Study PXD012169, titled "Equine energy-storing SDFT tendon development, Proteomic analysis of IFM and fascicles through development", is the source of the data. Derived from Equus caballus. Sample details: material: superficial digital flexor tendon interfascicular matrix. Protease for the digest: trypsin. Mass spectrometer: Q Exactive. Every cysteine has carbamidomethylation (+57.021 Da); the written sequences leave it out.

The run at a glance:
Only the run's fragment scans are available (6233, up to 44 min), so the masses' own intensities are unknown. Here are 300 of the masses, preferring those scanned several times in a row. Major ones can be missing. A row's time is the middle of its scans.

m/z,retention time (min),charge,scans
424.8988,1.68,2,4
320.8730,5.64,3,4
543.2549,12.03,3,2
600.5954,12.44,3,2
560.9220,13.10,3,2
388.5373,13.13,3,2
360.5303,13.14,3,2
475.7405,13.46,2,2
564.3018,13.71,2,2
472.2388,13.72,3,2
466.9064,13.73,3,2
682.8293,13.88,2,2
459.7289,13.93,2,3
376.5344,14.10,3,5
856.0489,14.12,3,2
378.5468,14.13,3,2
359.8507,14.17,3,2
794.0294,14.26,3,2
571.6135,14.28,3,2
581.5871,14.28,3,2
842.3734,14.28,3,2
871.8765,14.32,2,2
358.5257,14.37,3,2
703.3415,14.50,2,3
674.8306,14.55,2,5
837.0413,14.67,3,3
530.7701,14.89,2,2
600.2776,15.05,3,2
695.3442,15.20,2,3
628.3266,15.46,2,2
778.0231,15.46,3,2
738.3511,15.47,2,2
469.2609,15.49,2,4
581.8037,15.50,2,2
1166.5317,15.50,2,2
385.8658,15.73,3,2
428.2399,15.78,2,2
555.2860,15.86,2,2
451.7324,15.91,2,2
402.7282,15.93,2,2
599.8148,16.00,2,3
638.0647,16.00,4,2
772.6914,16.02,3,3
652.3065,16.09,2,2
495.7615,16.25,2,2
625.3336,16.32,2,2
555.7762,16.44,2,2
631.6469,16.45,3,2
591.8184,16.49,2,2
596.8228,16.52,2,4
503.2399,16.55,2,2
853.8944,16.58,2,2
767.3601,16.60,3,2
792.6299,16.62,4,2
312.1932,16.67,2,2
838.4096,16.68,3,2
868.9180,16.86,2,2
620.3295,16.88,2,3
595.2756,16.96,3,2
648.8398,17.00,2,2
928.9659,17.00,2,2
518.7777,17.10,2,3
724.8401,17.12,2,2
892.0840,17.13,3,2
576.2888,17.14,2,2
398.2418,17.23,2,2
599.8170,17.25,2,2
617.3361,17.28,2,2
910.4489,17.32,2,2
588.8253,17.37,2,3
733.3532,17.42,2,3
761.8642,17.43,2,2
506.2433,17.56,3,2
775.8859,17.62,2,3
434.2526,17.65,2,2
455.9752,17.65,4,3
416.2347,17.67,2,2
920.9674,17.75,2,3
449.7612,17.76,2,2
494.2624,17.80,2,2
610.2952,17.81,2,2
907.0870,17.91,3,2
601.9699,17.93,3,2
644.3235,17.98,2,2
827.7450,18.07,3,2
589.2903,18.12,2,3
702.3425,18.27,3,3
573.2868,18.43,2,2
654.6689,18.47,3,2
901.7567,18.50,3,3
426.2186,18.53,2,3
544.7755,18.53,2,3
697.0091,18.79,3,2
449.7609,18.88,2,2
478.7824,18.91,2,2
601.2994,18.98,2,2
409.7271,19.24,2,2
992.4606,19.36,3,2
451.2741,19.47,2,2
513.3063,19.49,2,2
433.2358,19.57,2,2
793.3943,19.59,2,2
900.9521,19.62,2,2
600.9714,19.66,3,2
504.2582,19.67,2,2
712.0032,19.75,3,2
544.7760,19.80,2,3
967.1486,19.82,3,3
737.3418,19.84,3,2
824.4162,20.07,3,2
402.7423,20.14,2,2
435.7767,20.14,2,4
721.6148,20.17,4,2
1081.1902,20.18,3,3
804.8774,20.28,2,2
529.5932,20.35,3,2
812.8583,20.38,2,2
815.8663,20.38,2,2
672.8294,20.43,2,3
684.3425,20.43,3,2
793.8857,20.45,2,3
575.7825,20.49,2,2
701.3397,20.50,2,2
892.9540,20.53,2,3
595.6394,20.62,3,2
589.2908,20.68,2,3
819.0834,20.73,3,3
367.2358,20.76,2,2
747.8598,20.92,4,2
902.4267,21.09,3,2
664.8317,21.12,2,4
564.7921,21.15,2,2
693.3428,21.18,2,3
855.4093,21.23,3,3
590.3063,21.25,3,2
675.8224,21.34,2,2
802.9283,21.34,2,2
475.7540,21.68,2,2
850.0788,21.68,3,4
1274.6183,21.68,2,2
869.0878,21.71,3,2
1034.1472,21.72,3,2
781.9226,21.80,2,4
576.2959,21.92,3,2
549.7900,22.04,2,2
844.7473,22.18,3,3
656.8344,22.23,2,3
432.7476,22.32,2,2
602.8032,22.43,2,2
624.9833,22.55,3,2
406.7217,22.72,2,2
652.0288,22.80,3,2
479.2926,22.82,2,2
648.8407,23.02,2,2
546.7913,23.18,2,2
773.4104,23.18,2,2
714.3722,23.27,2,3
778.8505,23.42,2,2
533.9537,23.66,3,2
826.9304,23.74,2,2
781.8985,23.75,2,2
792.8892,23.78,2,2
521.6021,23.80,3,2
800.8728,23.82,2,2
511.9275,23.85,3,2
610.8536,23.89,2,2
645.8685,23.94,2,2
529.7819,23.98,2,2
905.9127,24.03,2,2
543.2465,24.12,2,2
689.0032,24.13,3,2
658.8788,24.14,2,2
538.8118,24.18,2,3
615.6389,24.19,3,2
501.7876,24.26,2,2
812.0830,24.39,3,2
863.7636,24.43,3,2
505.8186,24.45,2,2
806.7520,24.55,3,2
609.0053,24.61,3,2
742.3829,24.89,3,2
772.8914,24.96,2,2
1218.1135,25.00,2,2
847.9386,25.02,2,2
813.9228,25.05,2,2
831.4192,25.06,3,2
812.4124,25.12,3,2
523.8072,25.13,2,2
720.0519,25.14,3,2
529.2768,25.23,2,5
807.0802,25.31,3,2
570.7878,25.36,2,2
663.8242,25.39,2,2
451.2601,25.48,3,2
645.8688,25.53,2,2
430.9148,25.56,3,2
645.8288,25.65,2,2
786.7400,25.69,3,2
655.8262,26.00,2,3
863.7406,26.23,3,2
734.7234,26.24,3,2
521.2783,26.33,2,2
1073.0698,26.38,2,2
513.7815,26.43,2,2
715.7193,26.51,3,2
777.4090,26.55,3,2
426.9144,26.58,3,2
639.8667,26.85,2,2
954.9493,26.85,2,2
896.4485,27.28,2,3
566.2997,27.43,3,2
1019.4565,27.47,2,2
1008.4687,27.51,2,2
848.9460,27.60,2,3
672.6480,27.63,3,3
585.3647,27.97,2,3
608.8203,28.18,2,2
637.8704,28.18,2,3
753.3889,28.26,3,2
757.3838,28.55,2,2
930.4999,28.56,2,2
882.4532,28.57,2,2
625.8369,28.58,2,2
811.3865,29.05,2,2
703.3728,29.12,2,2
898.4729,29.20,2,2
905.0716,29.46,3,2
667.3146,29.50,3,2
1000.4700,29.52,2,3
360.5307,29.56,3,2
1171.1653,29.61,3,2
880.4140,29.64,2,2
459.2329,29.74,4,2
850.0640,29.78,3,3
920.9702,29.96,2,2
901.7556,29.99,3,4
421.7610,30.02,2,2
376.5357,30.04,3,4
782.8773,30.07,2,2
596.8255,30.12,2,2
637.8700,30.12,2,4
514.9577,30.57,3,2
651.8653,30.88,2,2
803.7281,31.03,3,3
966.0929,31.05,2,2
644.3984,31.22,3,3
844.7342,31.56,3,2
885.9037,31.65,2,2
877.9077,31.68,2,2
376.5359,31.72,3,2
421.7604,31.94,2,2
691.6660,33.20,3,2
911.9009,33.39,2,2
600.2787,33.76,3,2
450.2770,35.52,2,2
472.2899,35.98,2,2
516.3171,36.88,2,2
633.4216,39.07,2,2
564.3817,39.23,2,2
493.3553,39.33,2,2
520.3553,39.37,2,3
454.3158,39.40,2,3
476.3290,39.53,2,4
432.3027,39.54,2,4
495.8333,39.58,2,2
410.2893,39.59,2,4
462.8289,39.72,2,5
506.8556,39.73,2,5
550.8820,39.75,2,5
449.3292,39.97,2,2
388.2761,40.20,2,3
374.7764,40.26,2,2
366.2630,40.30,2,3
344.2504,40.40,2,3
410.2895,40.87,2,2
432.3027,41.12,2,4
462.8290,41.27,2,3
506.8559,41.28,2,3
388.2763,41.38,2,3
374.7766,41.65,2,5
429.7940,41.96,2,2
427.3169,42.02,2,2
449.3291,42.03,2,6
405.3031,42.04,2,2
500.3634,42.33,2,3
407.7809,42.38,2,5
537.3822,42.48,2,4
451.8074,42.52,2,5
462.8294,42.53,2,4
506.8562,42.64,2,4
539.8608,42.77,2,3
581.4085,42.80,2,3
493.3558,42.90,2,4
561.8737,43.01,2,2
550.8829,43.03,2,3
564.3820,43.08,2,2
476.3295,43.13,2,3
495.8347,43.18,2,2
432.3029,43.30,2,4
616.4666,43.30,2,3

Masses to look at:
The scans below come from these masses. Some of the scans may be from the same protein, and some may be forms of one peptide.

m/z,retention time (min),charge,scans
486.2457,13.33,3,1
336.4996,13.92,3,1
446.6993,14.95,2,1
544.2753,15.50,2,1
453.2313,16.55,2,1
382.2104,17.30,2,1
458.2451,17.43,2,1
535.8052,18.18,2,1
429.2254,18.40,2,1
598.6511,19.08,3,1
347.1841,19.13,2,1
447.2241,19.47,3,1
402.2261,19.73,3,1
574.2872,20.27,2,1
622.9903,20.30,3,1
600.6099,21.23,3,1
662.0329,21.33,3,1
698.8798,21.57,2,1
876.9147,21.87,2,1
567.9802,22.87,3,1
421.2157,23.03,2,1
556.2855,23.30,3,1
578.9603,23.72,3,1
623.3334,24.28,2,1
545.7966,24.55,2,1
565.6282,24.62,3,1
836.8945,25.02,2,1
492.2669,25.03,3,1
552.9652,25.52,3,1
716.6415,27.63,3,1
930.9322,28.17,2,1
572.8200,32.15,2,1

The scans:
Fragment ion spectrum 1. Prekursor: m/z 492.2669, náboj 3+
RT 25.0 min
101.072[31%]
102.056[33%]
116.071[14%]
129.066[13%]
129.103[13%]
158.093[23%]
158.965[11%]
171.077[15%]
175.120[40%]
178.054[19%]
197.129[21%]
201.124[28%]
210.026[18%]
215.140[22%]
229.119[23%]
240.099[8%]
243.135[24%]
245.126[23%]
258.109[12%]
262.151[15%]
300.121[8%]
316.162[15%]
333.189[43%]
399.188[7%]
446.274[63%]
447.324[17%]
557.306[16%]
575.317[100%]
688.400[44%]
ID: VESTEQLIEIASR (99%)
From: Laminin subunit gamma-1 (LAMC1, F7CV04)
Assigned peaks:
575.317	y5
446.274	y4
688.400	y6
333.189	y3
175.120	y1
102.056	imm. E
101.072	imm. Q
201.124	a2
243.135	int IE
245.126	y2-NH3
158.093	y1-NH3
229.119	b2
215.140	int IE-CO
557.306	y5-H2O
316.162	y3-NH3
262.151	y2
258.109	int EQ
240.099	int EQ-H2O
399.188	b4-H2O

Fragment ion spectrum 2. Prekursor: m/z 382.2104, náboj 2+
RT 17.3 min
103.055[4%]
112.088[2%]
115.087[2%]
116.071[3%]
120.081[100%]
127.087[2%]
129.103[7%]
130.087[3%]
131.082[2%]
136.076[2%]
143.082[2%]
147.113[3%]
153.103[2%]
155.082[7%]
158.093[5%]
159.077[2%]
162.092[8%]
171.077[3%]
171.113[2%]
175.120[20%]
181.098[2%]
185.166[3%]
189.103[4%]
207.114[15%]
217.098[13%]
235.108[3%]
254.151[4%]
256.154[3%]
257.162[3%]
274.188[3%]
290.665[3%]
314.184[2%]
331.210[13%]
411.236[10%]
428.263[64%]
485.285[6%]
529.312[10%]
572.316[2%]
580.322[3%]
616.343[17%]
ID: FSTPGVR (99%)
From: AHNAK nucleoprotein (AHNAK, A0A3Q2HJF2)
Assigned peaks:
120.081	imm. F
428.263	y4
175.120	y1
616.343	y6
207.114	a2
331.210	y3
217.098	b2-H2O
411.236	y4-NH3
529.312	y5
155.082	int PG
158.093	y1-NH3
254.151	int PGV
235.108	b2
256.154	y5-H2O²⁺
274.188	y2
257.162	y2-NH3
112.088	imm. R-NH3
314.184	y3-NH3
127.087	int PG-CO

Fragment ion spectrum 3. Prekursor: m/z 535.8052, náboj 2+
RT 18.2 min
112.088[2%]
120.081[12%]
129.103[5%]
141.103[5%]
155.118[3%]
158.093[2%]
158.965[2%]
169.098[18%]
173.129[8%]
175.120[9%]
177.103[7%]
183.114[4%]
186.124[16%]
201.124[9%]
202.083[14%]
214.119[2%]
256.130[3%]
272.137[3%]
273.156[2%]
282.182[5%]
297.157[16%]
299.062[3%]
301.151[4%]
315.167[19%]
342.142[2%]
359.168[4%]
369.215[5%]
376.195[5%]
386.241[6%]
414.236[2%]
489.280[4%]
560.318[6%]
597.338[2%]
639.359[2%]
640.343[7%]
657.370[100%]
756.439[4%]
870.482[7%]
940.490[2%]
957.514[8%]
ID: ISNVPAISNR (99%)
From: Proline and arginine rich end leucine rich repeat protein (PRELP, A0A5F5PMQ1)
Assigned peaks:
657.370	y6
315.167	b3
169.098	int PA
186.124	int NV-CO
297.157	b3-H2O
202.083	int SN
175.120	y1
201.124	b2
957.514	y9
173.129	a2
640.343	y6-NH3
870.482	y8
386.241	a4
560.318	y5
141.103	int PA-CO
376.195	y3
369.215	int PAIS
282.182	int PAI
359.168	y3-NH3
756.439	y7
183.114	b2-H2O
489.280	y4
301.151	int SNV
272.137	y2-NH3
639.359	y6-H2O
158.093	y1-NH3
214.119	int NV
414.236	b4
112.088	imm. R-NH3
940.490	y9-NH3

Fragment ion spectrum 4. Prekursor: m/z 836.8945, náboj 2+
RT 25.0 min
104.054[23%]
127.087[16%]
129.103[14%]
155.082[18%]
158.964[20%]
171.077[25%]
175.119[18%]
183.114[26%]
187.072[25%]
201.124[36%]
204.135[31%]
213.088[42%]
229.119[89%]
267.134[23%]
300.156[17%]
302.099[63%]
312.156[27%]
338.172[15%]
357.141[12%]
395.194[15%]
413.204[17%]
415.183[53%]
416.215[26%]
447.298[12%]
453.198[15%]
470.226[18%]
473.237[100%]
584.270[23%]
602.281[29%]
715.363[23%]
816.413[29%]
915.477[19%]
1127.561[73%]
ID: LDADMPDVTLEGPDGK (99%)
From: AHNAK nucleoprotein (AHNAK, A0A3Q2HJF2)
Assigned peaks:
473.237	y5
229.119	b2
1127.561	y11
302.099	int DAD
415.183	b4
213.088	int PD
201.124	a2
204.135	y2
602.281	y6
816.413	y8
312.156	int PDV
416.215	y4
187.072	int DA
715.363	y7
584.270	y6-H2O
104.054	imm. M
915.477	y9
155.082	int GP
413.204	int PDVT
300.156	b3
127.087	int GP-CO
129.103	y1-H2O

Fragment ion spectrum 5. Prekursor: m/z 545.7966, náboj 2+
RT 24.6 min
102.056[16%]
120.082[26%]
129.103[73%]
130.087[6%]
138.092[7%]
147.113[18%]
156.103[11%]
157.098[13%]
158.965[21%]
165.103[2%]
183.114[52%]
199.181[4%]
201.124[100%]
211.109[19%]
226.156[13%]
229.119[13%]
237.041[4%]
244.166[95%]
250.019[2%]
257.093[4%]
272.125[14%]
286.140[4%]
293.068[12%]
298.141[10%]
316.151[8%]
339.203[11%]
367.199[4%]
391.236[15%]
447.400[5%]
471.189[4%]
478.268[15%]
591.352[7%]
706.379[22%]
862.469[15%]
ID: EVGVDISFPK (99%)
From: AHNAK nucleoprotein (AHNAK, A0A3Q2HJF2)
Assigned peaks:
201.124	a2
244.166	y2
129.103	y1-H2O
120.082	imm. F
706.379	y6
211.109	b2-H2O
147.113	y1
102.056	a1
391.236	y3
862.469	y8
478.268	y4
272.125	int GVD
229.119	b2
157.098	int VG
226.156	y2-H2O
298.141	int DIS-H2O
316.151	int DIS
591.352	y5
130.087	y1-NH3
367.199	b4-H2O
286.140	b3

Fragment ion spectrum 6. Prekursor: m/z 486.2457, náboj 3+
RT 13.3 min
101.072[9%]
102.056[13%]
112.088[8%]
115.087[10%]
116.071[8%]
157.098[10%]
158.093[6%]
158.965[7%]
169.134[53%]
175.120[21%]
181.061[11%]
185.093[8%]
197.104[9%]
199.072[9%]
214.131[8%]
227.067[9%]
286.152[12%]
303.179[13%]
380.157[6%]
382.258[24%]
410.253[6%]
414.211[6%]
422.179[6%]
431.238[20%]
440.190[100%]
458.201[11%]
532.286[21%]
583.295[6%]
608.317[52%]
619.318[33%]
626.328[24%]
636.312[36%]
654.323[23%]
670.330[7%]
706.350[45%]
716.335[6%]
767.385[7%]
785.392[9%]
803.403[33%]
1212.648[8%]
ID: EDGRPVPSSTQQR (99%)
From: Basement membrane-specific heparan sulfate proteoglycan core protein (HSPG2, F7C0I7)
Assigned peaks:
440.190	b4-H2O
706.350	y6
636.312	b6-H2O
803.403	y7
619.318	y5
626.328	a6
654.323	b6
532.286	y4
175.120	y1
431.238	y3
303.179	y2
102.056	a1
286.152	y2-NH3
458.201	b4
157.098	int PS-CO
785.392	y7-H2O
227.067	b2-H2O
101.072	imm. Q
214.131	int GR
1212.648	y11
112.088	imm. R-NH3
185.093	int PS
410.253	int GRPV
414.211	y3-NH3
158.093	y1-NH3

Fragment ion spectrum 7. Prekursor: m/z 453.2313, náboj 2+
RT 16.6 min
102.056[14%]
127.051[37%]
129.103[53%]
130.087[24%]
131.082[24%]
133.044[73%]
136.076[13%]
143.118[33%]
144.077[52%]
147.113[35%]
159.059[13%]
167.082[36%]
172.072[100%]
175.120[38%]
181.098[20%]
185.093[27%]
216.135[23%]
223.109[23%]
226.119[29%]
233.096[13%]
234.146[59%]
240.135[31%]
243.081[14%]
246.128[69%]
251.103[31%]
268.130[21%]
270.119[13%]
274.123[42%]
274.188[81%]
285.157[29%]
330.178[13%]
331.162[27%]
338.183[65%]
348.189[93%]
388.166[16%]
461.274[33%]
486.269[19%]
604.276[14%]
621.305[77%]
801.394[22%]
ID: NGLCINSK (99%)
From: Fibrillin-1 (FBN1, F7CKI7)
Assigned peaks:
172.072	b2
348.189	y3
621.305	y5
133.044	imm. C(cam)
246.128	int LC-CO
234.146	y2
129.103	y1-H2O
144.077	a2
274.123	int LC
147.113	y1
461.274	y4
285.157	b3
331.162	y3-NH3
130.087	y1-NH3
216.135	y2-H2O
268.130	b3-NH3
388.166	int CIN
604.276	y5-NH3
330.178	y3-H2O

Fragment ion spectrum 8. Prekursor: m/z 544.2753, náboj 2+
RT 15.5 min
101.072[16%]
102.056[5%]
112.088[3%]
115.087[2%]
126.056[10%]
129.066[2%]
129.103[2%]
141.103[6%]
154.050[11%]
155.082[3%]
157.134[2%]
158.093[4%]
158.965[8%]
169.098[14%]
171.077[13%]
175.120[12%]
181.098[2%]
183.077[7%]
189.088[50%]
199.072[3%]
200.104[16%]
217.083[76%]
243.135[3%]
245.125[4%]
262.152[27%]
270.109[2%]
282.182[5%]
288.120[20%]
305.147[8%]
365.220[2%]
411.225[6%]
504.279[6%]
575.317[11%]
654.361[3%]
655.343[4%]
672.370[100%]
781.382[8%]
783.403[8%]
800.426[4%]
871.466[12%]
ID: SEAQPALESR (99%)
From: Caveolae associated protein 3 (CAVIN3, F7DT73)
Assigned peaks:
672.370	y6
217.083	b2
189.088	a2
262.152	y2
288.120	b3
101.072	imm. Q
200.104	int AQ
169.098	int PA
175.120	y1
871.466	y8
575.317	y5
783.403	y7-NH3
411.225	int PALE
141.103	int PA-CO
504.279	y4
102.056	imm. E
282.182	int PAL
245.125	y2-NH3
800.426	y7
655.343	y6-NH3
158.093	y1-NH3
654.361	y6-H2O
112.088	imm. R-NH3
199.072	b2-H2O
243.135	int LE
270.109	b3-H2O

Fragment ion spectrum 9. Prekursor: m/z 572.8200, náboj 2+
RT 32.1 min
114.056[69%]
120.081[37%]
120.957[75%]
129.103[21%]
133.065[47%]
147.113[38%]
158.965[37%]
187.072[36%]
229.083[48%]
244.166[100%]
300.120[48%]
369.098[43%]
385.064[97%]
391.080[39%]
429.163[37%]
ID: (+42.01)-ADAEVFILPK (99%)
From: H/ACA ribonucleoprotein complex subunit DKC1 (DKC1, F7C3C0)
Assigned peaks:
244.166	y2
114.056	b1
229.083	b2
300.120	b3
147.113	y1
120.081	imm. F
429.163	b4
187.072	int DA
129.103	y1-H2O

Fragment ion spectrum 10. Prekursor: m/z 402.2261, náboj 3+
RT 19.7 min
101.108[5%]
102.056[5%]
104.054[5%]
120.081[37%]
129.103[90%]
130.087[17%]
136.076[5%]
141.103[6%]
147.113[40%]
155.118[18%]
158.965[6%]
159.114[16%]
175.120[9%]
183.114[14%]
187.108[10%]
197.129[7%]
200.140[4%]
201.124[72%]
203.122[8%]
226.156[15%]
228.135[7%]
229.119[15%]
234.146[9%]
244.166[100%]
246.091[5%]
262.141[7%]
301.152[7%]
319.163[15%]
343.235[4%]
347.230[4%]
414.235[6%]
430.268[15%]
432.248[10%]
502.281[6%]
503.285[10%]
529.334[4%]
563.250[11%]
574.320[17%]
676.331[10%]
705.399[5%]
ID: IKGDFDVSVPK (99%)
From: AHNAK nucleoprotein (AHNAK, A0A3Q2HJF2)
Assigned peaks:
244.166	y2
129.103	y1-H2O
147.113	y1
120.081	imm. F
130.087	y1-NH3
226.156	y2-H2O
430.268	y4
676.331	b6
301.152	int KGD
141.103	b3-H2O²⁺
414.235	b4
101.108	imm. K
343.235	y3
529.334	y5

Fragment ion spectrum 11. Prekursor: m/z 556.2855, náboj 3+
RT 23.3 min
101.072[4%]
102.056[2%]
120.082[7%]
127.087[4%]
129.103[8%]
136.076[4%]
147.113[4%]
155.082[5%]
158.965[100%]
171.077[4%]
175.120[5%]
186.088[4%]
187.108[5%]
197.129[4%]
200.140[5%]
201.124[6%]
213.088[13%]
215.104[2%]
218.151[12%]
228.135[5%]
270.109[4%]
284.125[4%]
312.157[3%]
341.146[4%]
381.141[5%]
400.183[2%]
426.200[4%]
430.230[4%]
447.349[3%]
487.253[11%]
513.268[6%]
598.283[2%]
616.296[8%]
ID: VDINAPDVNIEGPDAK (90%)
From: AHNAK nucleoprotein (AHNAK, A0A3Q2HJF2)
Assigned peaks:
218.151	y2
487.253	y5
616.296	y6
129.103	y1-H2O
201.124	y2-NH3
513.268	b5
200.140	y2-H2O
187.108	a2
430.230	y4
147.113	y1
426.200	int PDVN
284.125	int APD
270.109	int GPD
341.146	int GPDA
312.157	int PDV
102.056	imm. E
598.283	y6-H2O
215.104	b2

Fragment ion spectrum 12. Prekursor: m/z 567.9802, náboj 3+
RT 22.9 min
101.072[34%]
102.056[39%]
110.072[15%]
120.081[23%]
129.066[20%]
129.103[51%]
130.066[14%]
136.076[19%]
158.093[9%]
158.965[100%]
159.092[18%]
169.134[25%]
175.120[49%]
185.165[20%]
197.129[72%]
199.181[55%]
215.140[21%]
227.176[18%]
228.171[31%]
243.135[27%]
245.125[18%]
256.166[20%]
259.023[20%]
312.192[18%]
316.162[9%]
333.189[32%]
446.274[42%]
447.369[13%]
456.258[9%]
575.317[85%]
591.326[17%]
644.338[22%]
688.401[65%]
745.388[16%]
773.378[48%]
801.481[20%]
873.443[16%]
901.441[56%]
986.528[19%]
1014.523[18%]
Against scan 1, this peptide measures about 227.14 Da heavier. The peaks in common include scan 1's y1, y3, y4, y5 and y6. Moved by the same mass: scan 1's b2 to 456.258 (b4 here).
ID: ARVESTEQLIEIASR (99%)
From: Laminin subunit gamma-1 (LAMC1, F7CV04)
Assigned peaks:
575.317	y5
688.401	y6
901.441	b8
175.120	y1
773.378	b7
446.274	y4
102.056	imm. E
101.072	imm. Q
333.189	y3
644.338	b6
801.481	y7
986.528	a9
1014.523	b9
245.125	y2-NH3
745.388	a7
873.443	a8
158.093	y1-NH3
316.162	y3-NH3
456.258	b4

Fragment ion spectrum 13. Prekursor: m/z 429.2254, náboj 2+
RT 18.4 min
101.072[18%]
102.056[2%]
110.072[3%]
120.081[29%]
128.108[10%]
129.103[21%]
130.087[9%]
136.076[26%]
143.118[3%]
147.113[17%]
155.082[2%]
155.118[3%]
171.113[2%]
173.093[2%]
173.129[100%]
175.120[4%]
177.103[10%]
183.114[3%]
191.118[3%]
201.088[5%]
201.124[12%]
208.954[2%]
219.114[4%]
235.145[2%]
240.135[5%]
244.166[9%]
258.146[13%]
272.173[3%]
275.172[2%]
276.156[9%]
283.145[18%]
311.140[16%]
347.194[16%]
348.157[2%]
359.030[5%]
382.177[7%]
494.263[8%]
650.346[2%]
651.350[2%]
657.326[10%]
ID: TVYFAEK (99%)
From: Cysteine-rich protein 2 (CRIP2, A0A9L0SV04)
Assigned peaks:
173.129	a2
120.081	imm. F
136.076	imm. Y
129.103	y1-H2O
283.145	int YF-CO
147.113	y1
311.140	int YF
347.194	y3
258.146	y2-H2O
201.124	b2
657.326	y5
130.087	y1-NH3
276.156	y2
494.263	y4
382.177	int YFA
201.088	int AE
219.114	int FA
183.114	b2-H2O
191.118	int FA-CO
173.093	int AE-CO
102.056	imm. E
348.157	int FAE

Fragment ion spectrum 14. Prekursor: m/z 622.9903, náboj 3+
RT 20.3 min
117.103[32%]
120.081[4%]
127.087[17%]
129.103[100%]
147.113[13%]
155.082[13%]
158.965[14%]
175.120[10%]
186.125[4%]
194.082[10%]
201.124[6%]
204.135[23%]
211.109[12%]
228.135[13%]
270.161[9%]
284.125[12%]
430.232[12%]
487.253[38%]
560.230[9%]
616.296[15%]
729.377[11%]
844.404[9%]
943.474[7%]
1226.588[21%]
ID: VQGDLKGPEVDIEGPEGK (99%)
From: AHNAK nucleoprotein (AHNAK, A0A3Q2HJF2)
Assigned peaks:
129.103	y1-H2O
487.253	y5
204.135	y2
1226.588	y12
127.087	int GP-CO
616.296	y6
155.082	int GP
147.113	y1
228.135	b2
430.232	y4
284.125	int GPE
211.109	b2-NH3
729.377	y7
844.404	y8
943.474	y9
186.125	y2-H2O

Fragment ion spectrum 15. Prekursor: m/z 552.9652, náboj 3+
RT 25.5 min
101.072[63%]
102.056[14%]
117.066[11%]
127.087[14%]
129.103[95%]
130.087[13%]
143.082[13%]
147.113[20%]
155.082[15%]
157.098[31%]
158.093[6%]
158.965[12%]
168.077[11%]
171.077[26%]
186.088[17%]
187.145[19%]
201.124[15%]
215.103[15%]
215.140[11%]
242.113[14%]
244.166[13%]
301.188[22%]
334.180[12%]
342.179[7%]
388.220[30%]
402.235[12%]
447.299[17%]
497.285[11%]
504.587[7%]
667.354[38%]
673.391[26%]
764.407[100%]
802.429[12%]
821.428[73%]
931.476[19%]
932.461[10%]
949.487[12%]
ID: VDIETPSLEGTLTGPK (90%)
From: AHNAK nucleoprotein (AHNAK, A0A3Q2HJF2)
Assigned peaks:
129.103	y1-H2O
673.391	y7
301.188	y3
147.113	y1
215.103	b2
102.056	imm. E
244.166	y2
130.087	y1-NH3
402.235	y4
802.429	y8

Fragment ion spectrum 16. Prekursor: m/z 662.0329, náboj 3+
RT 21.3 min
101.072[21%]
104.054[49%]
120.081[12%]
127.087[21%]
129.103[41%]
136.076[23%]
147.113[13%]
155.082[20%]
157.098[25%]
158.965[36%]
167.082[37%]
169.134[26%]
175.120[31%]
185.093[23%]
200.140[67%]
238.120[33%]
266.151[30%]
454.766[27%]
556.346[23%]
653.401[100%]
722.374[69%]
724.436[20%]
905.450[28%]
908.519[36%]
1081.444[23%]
ID: KTYITDPVSAPSAPPLQAK (90%)
From: LIM domain containing preferred translocation partner in lipoma (LPP, F7CTC3)
Assigned peaks:
653.401	y6
722.374	b6
200.140	y2-H2O
129.103	y1-H2O
908.519	y9
266.151	int APP
454.766	y9²⁺
556.346	y5
136.076	imm. Y
101.072	imm. Q
724.436	y7
147.113	y1

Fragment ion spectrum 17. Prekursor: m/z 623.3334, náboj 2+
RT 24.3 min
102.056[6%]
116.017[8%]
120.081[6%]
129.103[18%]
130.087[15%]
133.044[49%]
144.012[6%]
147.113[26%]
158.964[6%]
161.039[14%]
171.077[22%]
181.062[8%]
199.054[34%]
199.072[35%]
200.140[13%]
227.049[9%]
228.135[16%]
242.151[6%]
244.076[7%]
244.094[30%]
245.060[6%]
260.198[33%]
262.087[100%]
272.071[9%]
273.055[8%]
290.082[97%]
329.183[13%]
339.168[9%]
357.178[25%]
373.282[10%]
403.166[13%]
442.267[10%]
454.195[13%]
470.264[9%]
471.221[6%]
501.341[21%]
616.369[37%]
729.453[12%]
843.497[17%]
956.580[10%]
ID: CEININ(+0.98)GAILK (99%)
From: Fibrillin-1 (FBN1, F7CKI7)
Assigned peaks:
262.087	a2
290.082	b2
133.044	a1
616.369	y6
260.198	y2
244.094	int N(+0.98)GA
147.113	y1
357.178	int EIN
501.341	y5
129.103	y1-H2O
843.497	y8
228.135	int IN
130.087	y1-NH3
403.166	b3
200.140	int IN-CO
729.453	y7
373.282	y3
956.580	y9
339.168	int EIN-H2O
272.071	b2-H2O
470.264	int EINI
242.151	int GAI
102.056	imm. E

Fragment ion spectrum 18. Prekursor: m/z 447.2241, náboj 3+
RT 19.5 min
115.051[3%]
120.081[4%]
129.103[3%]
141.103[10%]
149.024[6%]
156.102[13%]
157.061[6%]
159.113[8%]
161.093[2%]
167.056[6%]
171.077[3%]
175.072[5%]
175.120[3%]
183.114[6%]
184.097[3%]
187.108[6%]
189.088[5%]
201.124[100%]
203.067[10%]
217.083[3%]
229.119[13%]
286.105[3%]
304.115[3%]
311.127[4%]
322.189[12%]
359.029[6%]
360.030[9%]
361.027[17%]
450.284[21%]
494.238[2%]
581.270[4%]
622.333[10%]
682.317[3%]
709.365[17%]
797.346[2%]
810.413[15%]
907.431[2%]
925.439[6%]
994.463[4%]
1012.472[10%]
ID: DIVSDTSGDFRK (99%)
From: Annexin (ANXA2, A0A9L0RJG1)
Assigned peaks:
201.124	a2
450.284	y3
709.365	y6
810.413	y7
229.119	b2
1012.472	y9
622.333	y5
203.067	int SD
159.113	int VS-CO
925.439	y8
187.108	int VS
175.072	int SD-CO
189.088	int TS
120.081	imm. F
994.463	y9-H2O
286.105	int SDT-H2O
171.077	int TS-H2O
217.083	int DT
304.115	int SDT
129.103	y1-H2O
907.431	y8-H2O
161.093	int TS-CO

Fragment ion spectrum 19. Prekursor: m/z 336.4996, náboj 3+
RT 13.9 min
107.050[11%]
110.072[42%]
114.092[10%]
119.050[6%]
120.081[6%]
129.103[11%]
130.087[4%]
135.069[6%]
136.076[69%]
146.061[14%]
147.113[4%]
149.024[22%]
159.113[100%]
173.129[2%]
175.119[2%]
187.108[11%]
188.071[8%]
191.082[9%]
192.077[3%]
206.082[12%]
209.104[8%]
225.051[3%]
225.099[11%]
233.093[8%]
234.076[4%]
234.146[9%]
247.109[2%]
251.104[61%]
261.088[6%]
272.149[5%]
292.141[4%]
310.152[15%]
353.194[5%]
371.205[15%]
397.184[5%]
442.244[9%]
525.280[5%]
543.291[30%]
ID: DYSVTAHSK (99%)
From: L-lactate dehydrogenase (LDHA, A0A9L0S7B8)
Assigned peaks:
159.113	int SV-CO
136.076	imm. Y
251.104	a2
110.072	imm. H
543.291	y5
371.205	y3
310.152	int TAH
129.103	y1-H2O
225.099	int HS
187.108	int SV
234.146	y2
442.244	y4
209.104	int AH
261.088	b2-H2O
272.149	y5²⁺
353.194	y3-H2O
525.280	y5-H2O
397.184	int TAHS
292.141	int TAH-H2O
147.113	y1
130.087	y1-NH3

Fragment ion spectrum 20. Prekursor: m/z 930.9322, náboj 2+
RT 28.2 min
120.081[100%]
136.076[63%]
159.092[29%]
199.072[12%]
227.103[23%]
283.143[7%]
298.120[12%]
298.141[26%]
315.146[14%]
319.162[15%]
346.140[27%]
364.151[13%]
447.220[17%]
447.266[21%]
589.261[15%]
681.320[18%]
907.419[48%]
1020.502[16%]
ID: ESFYWQLPEAYQGDK (90%)
From: Basement membrane-specific heparan sulfate proteoglycan core protein (HSPG2, F7C0I7)
Assigned peaks:
120.081	imm. F
136.076	imm. Y
907.419	y8
159.092	imm. W
346.140	b3-H2O
298.141	int PEA
227.103	int PE
681.320	y6
447.220	y4
1020.502	y9
319.162	y3
589.261	int PEAYQ
315.146	int WQ
364.151	b3
199.072	b2-H2O

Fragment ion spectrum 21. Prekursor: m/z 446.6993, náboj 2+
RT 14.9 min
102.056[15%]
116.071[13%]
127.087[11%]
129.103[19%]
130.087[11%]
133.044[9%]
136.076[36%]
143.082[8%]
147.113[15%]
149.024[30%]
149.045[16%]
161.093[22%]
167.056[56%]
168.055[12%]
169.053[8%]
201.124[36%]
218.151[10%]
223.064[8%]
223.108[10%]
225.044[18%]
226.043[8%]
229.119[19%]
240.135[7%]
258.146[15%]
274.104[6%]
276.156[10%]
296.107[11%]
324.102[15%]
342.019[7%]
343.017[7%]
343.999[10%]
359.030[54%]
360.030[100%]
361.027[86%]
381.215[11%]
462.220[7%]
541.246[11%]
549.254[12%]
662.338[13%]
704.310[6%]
ID: TSYCYAK (99%)
From: Fibrillin-1 (FBN1, F7CKI7)
Assigned peaks:
136.076	imm. Y
201.124	y2-NH3
161.093	a2
129.103	y1-H2O
147.113	y1
130.087	y1-NH3
541.246	y4
381.215	y3
218.151	y2
133.044	imm. C(cam)
704.310	y5

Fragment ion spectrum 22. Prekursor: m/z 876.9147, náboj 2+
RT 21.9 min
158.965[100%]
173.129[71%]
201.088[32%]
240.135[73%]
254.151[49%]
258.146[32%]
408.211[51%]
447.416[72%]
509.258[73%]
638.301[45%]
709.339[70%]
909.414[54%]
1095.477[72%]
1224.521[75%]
ID: ASLGSLEGEAEAETSSSK (90%)
From: AHNAK nucleoprotein (AHNAK, A0A3Q2HJF2)
Assigned peaks:
1224.521	y12
240.135	int SLG-H2O
509.258	y5
1095.477	y11
709.339	y7
909.414	y9
408.211	y4
254.151	b3-H2O
638.301	y6
201.088	int EA
258.146	int SLG

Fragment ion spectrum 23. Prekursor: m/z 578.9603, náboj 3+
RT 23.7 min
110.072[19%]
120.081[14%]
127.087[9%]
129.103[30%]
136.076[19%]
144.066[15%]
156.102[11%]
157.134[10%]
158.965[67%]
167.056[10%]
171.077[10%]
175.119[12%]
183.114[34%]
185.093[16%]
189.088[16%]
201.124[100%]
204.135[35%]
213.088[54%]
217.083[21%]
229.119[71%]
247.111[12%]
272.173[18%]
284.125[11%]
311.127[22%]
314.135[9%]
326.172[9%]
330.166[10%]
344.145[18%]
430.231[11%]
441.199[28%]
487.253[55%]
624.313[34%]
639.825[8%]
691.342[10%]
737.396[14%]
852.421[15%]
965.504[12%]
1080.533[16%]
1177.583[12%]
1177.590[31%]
ID: LDIDTPDIDIHGPEGK (99%)
From: AHNAK nucleoprotein (AHNAK, A0A3Q2HJF2)
Assigned peaks:
201.124	a2
229.119	b2
487.253	y5
213.088	int PD
204.135	y2
624.313	y6
129.103	y1-H2O
441.199	int PDID
217.083	int DT
110.072	imm. H
344.145	int DID
189.088	int DT-CO
185.093	int PD-CO
1080.533	y10
852.421	y8
737.396	y7
965.504	y9
1177.583	y11
284.125	int GPE
430.231	y4
691.342	int PDIDIH
330.166	int IDT
326.172	int PDI
314.135	int DTP
639.825	y12²⁺

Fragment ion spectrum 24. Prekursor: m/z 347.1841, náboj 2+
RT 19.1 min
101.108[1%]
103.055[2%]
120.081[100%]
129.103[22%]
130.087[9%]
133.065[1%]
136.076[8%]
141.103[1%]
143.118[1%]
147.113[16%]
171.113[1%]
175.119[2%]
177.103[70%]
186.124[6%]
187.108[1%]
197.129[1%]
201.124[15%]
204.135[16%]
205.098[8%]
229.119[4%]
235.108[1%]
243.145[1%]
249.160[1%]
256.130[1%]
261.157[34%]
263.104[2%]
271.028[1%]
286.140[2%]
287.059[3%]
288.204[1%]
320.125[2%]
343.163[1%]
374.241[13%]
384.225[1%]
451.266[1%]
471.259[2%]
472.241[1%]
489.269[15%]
ID: GFDLGGK (99%)
From: AHNAK nucleoprotein (AHNAK, A0A3Q2HJF2)
Assigned peaks:
120.081	imm. F
177.103	a2
261.157	y3
129.103	y1-H2O
147.113	y1
204.135	y2
489.269	y5
201.124	int DL-CO
374.241	y4
130.087	y1-NH3
205.098	b2
186.124	y2-H2O
229.119	int DL
320.125	b3
471.259	y5-H2O
263.104	int FD
286.140	int DLG
472.241	y5-NH3
243.145	y3-H2O
235.108	int FD-CO
143.118	int LG-CO
101.108	imm. K
187.108	y2-NH3
171.113	int LG
343.163	int DLGG

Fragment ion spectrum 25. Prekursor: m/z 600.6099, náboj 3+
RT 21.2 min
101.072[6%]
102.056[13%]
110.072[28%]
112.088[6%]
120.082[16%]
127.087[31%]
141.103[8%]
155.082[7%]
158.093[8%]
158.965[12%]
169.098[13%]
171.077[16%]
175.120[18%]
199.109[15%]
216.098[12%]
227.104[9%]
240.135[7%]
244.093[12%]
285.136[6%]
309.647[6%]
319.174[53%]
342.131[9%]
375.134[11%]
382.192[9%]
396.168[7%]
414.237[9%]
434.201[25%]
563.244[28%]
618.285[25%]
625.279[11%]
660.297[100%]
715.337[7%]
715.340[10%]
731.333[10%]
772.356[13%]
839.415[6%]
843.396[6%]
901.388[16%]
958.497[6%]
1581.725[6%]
ID: NEMLHFEPAAPEDSGR (99%)
From: Basement membrane-specific heparan sulfate proteoglycan core protein (HSPG2, F7C0I7)
Assigned peaks:
660.297	y6
319.174	y3
110.072	imm. H
563.244	y5
434.201	y4
175.120	y1
120.082	imm. F
901.388	b7
199.109	int EP-CO
102.056	imm. E
169.098	int PA
216.098	a2
244.093	b2
375.134	b3
625.279	b5
731.333	y7
382.192	int MLH
342.131	int PED
227.104	int EP
158.093	y1-NH3
141.103	int PA-CO
240.135	int PAA
285.136	int HF
112.088	imm. R-NH3

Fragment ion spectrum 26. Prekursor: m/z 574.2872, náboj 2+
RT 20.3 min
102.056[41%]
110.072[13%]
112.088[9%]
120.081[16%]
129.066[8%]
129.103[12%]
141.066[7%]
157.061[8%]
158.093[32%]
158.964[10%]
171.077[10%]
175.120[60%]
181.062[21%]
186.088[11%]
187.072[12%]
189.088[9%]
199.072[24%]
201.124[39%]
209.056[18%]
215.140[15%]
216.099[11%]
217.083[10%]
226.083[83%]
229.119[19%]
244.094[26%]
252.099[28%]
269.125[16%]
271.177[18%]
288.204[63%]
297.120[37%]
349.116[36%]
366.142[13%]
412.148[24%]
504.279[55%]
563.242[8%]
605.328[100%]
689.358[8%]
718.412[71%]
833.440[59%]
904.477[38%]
ID: ENADLTSELR (99%)
From: Myosin-11 (MYH11, A0A9L0S090)
Assigned peaks:
605.328	y5
226.083	b2-H2O
718.412	y6
288.204	y2
175.120	y1
833.440	y7
504.279	y4
102.056	a1
201.124	int DL-CO
904.477	y8
297.120	b3-H2O
158.093	y1-NH3
244.094	b2
199.072	int SE-H2O
412.148	b4-H2O
229.119	int DL
271.177	y2-NH3
215.140	int LT
187.072	int AD
216.099	a2
186.088	int NA
171.077	int TS-H2O
217.083	int SE
112.088	imm. R-NH3
189.088	int TS

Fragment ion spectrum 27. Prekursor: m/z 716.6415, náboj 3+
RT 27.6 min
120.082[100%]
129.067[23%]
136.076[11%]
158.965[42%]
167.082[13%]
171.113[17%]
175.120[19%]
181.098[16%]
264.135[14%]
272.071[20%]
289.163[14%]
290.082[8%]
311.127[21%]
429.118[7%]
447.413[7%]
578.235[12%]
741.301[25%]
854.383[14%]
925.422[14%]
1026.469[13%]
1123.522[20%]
ID: ECFCPPSFPTALYCENR (99%)
From: Keratocan (KERA, A0A3Q2H3R3)
Assigned peaks:
120.082	imm. F
741.301	y5
1123.522	y9
272.071	b2-H2O
175.120	y1
289.163	y2
854.383	y6
925.422	y7
1026.469	y8
578.235	y4
136.076	imm. Y
290.082	b2

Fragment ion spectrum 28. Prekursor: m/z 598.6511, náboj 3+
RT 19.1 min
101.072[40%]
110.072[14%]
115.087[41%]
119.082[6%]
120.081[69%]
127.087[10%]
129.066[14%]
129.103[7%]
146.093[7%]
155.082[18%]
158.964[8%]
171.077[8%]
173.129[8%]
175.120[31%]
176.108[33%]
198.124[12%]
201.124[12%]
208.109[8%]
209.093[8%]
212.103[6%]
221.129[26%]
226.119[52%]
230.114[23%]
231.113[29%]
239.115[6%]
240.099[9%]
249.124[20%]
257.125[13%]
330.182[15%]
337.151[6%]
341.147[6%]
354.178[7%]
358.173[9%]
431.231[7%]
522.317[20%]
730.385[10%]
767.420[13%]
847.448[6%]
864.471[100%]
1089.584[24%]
ID: FTVTQQPQPGSTPLHR (90%)
From: Basement membrane-specific heparan sulfate proteoglycan core protein (HSPG2, F7C0I7)
Assigned peaks:
864.471	y8
120.081	imm. F
226.119	int QP
101.072	imm. Q
175.120	y1
231.113	b2-H2O
221.129	a2
1089.584	y10
230.114	int TQ
522.317	y4
249.124	b2
155.082	int PG
330.182	b3-H2O
110.072	imm. H
767.420	y7
257.125	int QQ
201.124	int TV
198.124	int QP-CO
127.087	int PG-CO
358.173	int TQQ
173.129	int TV-CO
431.231	b4-H2O
354.178	int QQP
847.448	y8-NH3
212.103	int TQ-H2O

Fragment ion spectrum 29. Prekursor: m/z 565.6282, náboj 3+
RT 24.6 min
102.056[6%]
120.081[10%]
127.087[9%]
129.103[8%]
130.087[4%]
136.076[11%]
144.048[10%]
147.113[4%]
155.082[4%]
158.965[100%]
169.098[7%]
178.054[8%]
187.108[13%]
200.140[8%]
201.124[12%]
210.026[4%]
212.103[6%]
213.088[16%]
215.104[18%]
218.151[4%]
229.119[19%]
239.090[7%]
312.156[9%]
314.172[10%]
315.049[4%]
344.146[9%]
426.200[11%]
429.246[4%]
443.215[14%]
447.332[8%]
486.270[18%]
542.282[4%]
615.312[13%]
ID: VDVEVPDVNIEGPNAK (99%)
From: AHNAK nucleoprotein (AHNAK, A0A3Q2HJF2)
Assigned peaks:
215.104	b2
486.270	y5
443.215	b4
187.108	a2
615.312	y6
201.124	y2-NH3
426.200	int PDVN
314.172	b3
344.146	int DVE
312.156	int VPD
129.103	y1-H2O
200.140	y2-H2O
102.056	imm. E
542.282	b5
218.151	y2
429.246	y4
147.113	y1
130.087	y1-NH3

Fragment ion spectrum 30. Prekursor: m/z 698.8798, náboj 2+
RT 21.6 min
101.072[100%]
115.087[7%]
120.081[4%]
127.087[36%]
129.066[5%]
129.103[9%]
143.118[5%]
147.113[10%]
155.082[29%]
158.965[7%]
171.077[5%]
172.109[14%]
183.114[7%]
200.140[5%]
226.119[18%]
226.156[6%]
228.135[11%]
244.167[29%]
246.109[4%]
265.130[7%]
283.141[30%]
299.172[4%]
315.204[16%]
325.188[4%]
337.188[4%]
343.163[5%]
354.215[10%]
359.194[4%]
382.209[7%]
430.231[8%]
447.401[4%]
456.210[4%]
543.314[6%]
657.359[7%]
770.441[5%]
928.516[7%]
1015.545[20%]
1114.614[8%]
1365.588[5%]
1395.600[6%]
ID: GPQVSSALNLDAPK (99%)
From: AHNAK nucleoprotein (AHNAK, A0A3Q2HJF2)
Assigned peaks:
101.072	imm. Q
127.087	a2
283.141	b3
155.082	b2
244.167	y2
1015.545	y10
226.119	int PQ
315.204	y3
228.135	int QV
147.113	y1
354.215	a4
129.103	y1-H2O
430.231	y4
1114.614	y11
657.359	y6
928.516	y9
382.209	b4
265.130	b3-H2O
543.314	y5
226.156	y2-H2O
770.441	y7
200.140	int QV-CO
343.163	int NLD
299.172	int ALN
246.109	int SSA
359.194	int SSAL
325.188	int PQV

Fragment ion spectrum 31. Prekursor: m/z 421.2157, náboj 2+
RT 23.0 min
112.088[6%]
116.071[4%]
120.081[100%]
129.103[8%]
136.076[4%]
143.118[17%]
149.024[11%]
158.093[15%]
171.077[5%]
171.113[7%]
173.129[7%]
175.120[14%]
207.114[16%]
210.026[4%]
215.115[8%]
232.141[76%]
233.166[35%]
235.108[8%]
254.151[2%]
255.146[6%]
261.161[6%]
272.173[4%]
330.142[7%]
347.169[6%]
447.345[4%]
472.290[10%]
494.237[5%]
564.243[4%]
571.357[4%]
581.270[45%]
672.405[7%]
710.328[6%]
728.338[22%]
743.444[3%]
ID: IFSFDGR (99%)
From: Collagen alpha-1(XVIII) chain (COL18A1, F6XNR9)
Assigned peaks:
120.081	imm. F
232.141	y2
581.270	y5
233.166	a2
728.338	y6
207.114	int FS-CO
158.093	y1-NH3
175.120	y1
235.108	int FS
215.115	y2-NH3
330.142	y3-NH3
112.088	imm. R-NH3
710.328	y6-H2O
261.161	b2
347.169	y3
494.237	y4
564.243	y5-NH3

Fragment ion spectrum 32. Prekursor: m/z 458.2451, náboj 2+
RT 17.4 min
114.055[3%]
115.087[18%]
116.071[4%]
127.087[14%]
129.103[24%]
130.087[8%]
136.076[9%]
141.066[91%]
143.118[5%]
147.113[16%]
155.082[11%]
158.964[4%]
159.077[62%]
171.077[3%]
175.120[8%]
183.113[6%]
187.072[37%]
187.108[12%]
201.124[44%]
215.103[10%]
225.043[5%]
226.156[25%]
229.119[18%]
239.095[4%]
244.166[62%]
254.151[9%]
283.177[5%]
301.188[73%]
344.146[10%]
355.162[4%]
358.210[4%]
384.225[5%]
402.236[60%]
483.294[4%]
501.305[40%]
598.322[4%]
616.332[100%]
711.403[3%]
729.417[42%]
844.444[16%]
ID: ADIDVTGPK (98%)
From: AHNAK nucleoprotein (AHNAK, A0A3Q2HJF2)
Assigned peaks:
616.332	y6
301.188	y3
159.077	a2
244.166	y2
402.236	y4
201.124	int VT
729.417	y7
501.305	y5
187.072	b2
226.156	y2-H2O
129.103	y1-H2O
229.119	int DI
844.444	y8
147.113	y1
127.087	int GP-CO
187.108	int DV-CO
155.082	int GP
344.146	int DID
215.103	int DV
130.087	y1-NH3
183.113	int VT-H2O
384.225	y4-H2O
283.177	y3-H2O
483.294	y5-H2O
598.322	y6-H2O
711.403	y7-H2O

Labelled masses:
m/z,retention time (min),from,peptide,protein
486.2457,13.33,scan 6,EDGRPVPSSTQQR,HSPG2
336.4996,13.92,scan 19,DYSVTAHSK,LDHA
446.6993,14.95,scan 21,TSYCYAK,FBN1
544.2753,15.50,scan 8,SEAQPALESR,CAVIN3
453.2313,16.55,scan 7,NGLCINSK,FBN1
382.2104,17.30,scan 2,FSTPGVR,AHNAK
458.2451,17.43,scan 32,ADIDVTGPK,AHNAK
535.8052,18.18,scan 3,ISNVPAISNR,PRELP
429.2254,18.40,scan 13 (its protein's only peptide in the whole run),TVYFAEK,CRIP2 (rests on one peptide)
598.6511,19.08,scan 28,FTVTQQPQPGSTPLHR,HSPG2
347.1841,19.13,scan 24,GFDLGGK,AHNAK
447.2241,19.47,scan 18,DIVSDTSGDFRK,ANXA2
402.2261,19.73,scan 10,IKGDFDVSVPK,AHNAK
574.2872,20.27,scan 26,ENADLTSELR,MYH11
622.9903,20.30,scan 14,VQGDLKGPEVDIEGPEGK,AHNAK
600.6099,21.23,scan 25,NEMLHFEPAAPEDSGR,HSPG2
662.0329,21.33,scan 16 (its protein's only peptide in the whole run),KTYITDPVSAPSAPPLQAK,LPP (rests on one peptide)
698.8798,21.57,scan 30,GPQVSSALNLDAPK,AHNAK
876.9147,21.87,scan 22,ASLGSLEGEAEAETSSSK,AHNAK
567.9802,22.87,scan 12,ARVESTEQLIEIASR,LAMC1
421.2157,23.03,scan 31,IFSFDGR,COL18A1
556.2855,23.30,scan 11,VDINAPDVNIEGPDAK,AHNAK
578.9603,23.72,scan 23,LDIDTPDIDIHGPEGK,AHNAK
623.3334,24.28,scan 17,CEININ(+0.98)GAILK,FBN1
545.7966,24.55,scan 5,EVGVDISFPK,AHNAK
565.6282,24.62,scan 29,VDVEVPDVNIEGPNAK,AHNAK
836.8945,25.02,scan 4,LDADMPDVTLEGPDGK,AHNAK
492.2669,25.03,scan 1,VESTEQLIEIASR,LAMC1
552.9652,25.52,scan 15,VDIETPSLEGTLTGPK,AHNAK
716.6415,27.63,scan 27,ECFCPPSFPTALYCENR,KERA
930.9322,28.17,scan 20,ESFYWQLPEAYQGDK,HSPG2
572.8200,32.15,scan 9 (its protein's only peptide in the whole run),(+42.01)-ADAEVFILPK,DKC1 (rests on one peptide)

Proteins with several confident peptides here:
- Scans 1 and 12: 2 peptides of Laminin subunit gamma-1 (LAMC1, F7CV04). These scans cover residues 1139-1153 of its 1612 residues.
- Scans 2, 4, 5, 10, 11, 14, 15, 22, 23, 24, 29, 30 and 32: 13 peptides of AHNAK nucleoprotein (AHNAK, A0A3Q2HJF2). These scans cover residues 261-267, 541-556, 636-642, 1153-1161, 1418-1433, 2347-2362, 3627-3642, 4473-4490, 4549-4564, 4852-4862, 5594-5607, 5672-5681 and 5743-5760 of its 5885 residues.
- Scans 6, 20, 25 and 28: 4 peptides of Basement membrane-specific heparan sulfate proteoglycan core protein (HSPG2, F7C0I7). These scans cover residues 1011-1026, 1393-1407, 1713-1725 and 3359-3374 of its 4423 residues.
- Scans 7, 17 and 21: 3 peptides of Fibrillin-1 (FBN1, F7CKI7). These scans cover residues 865-875, 926-933 and 2061-2067 of its 2874 residues.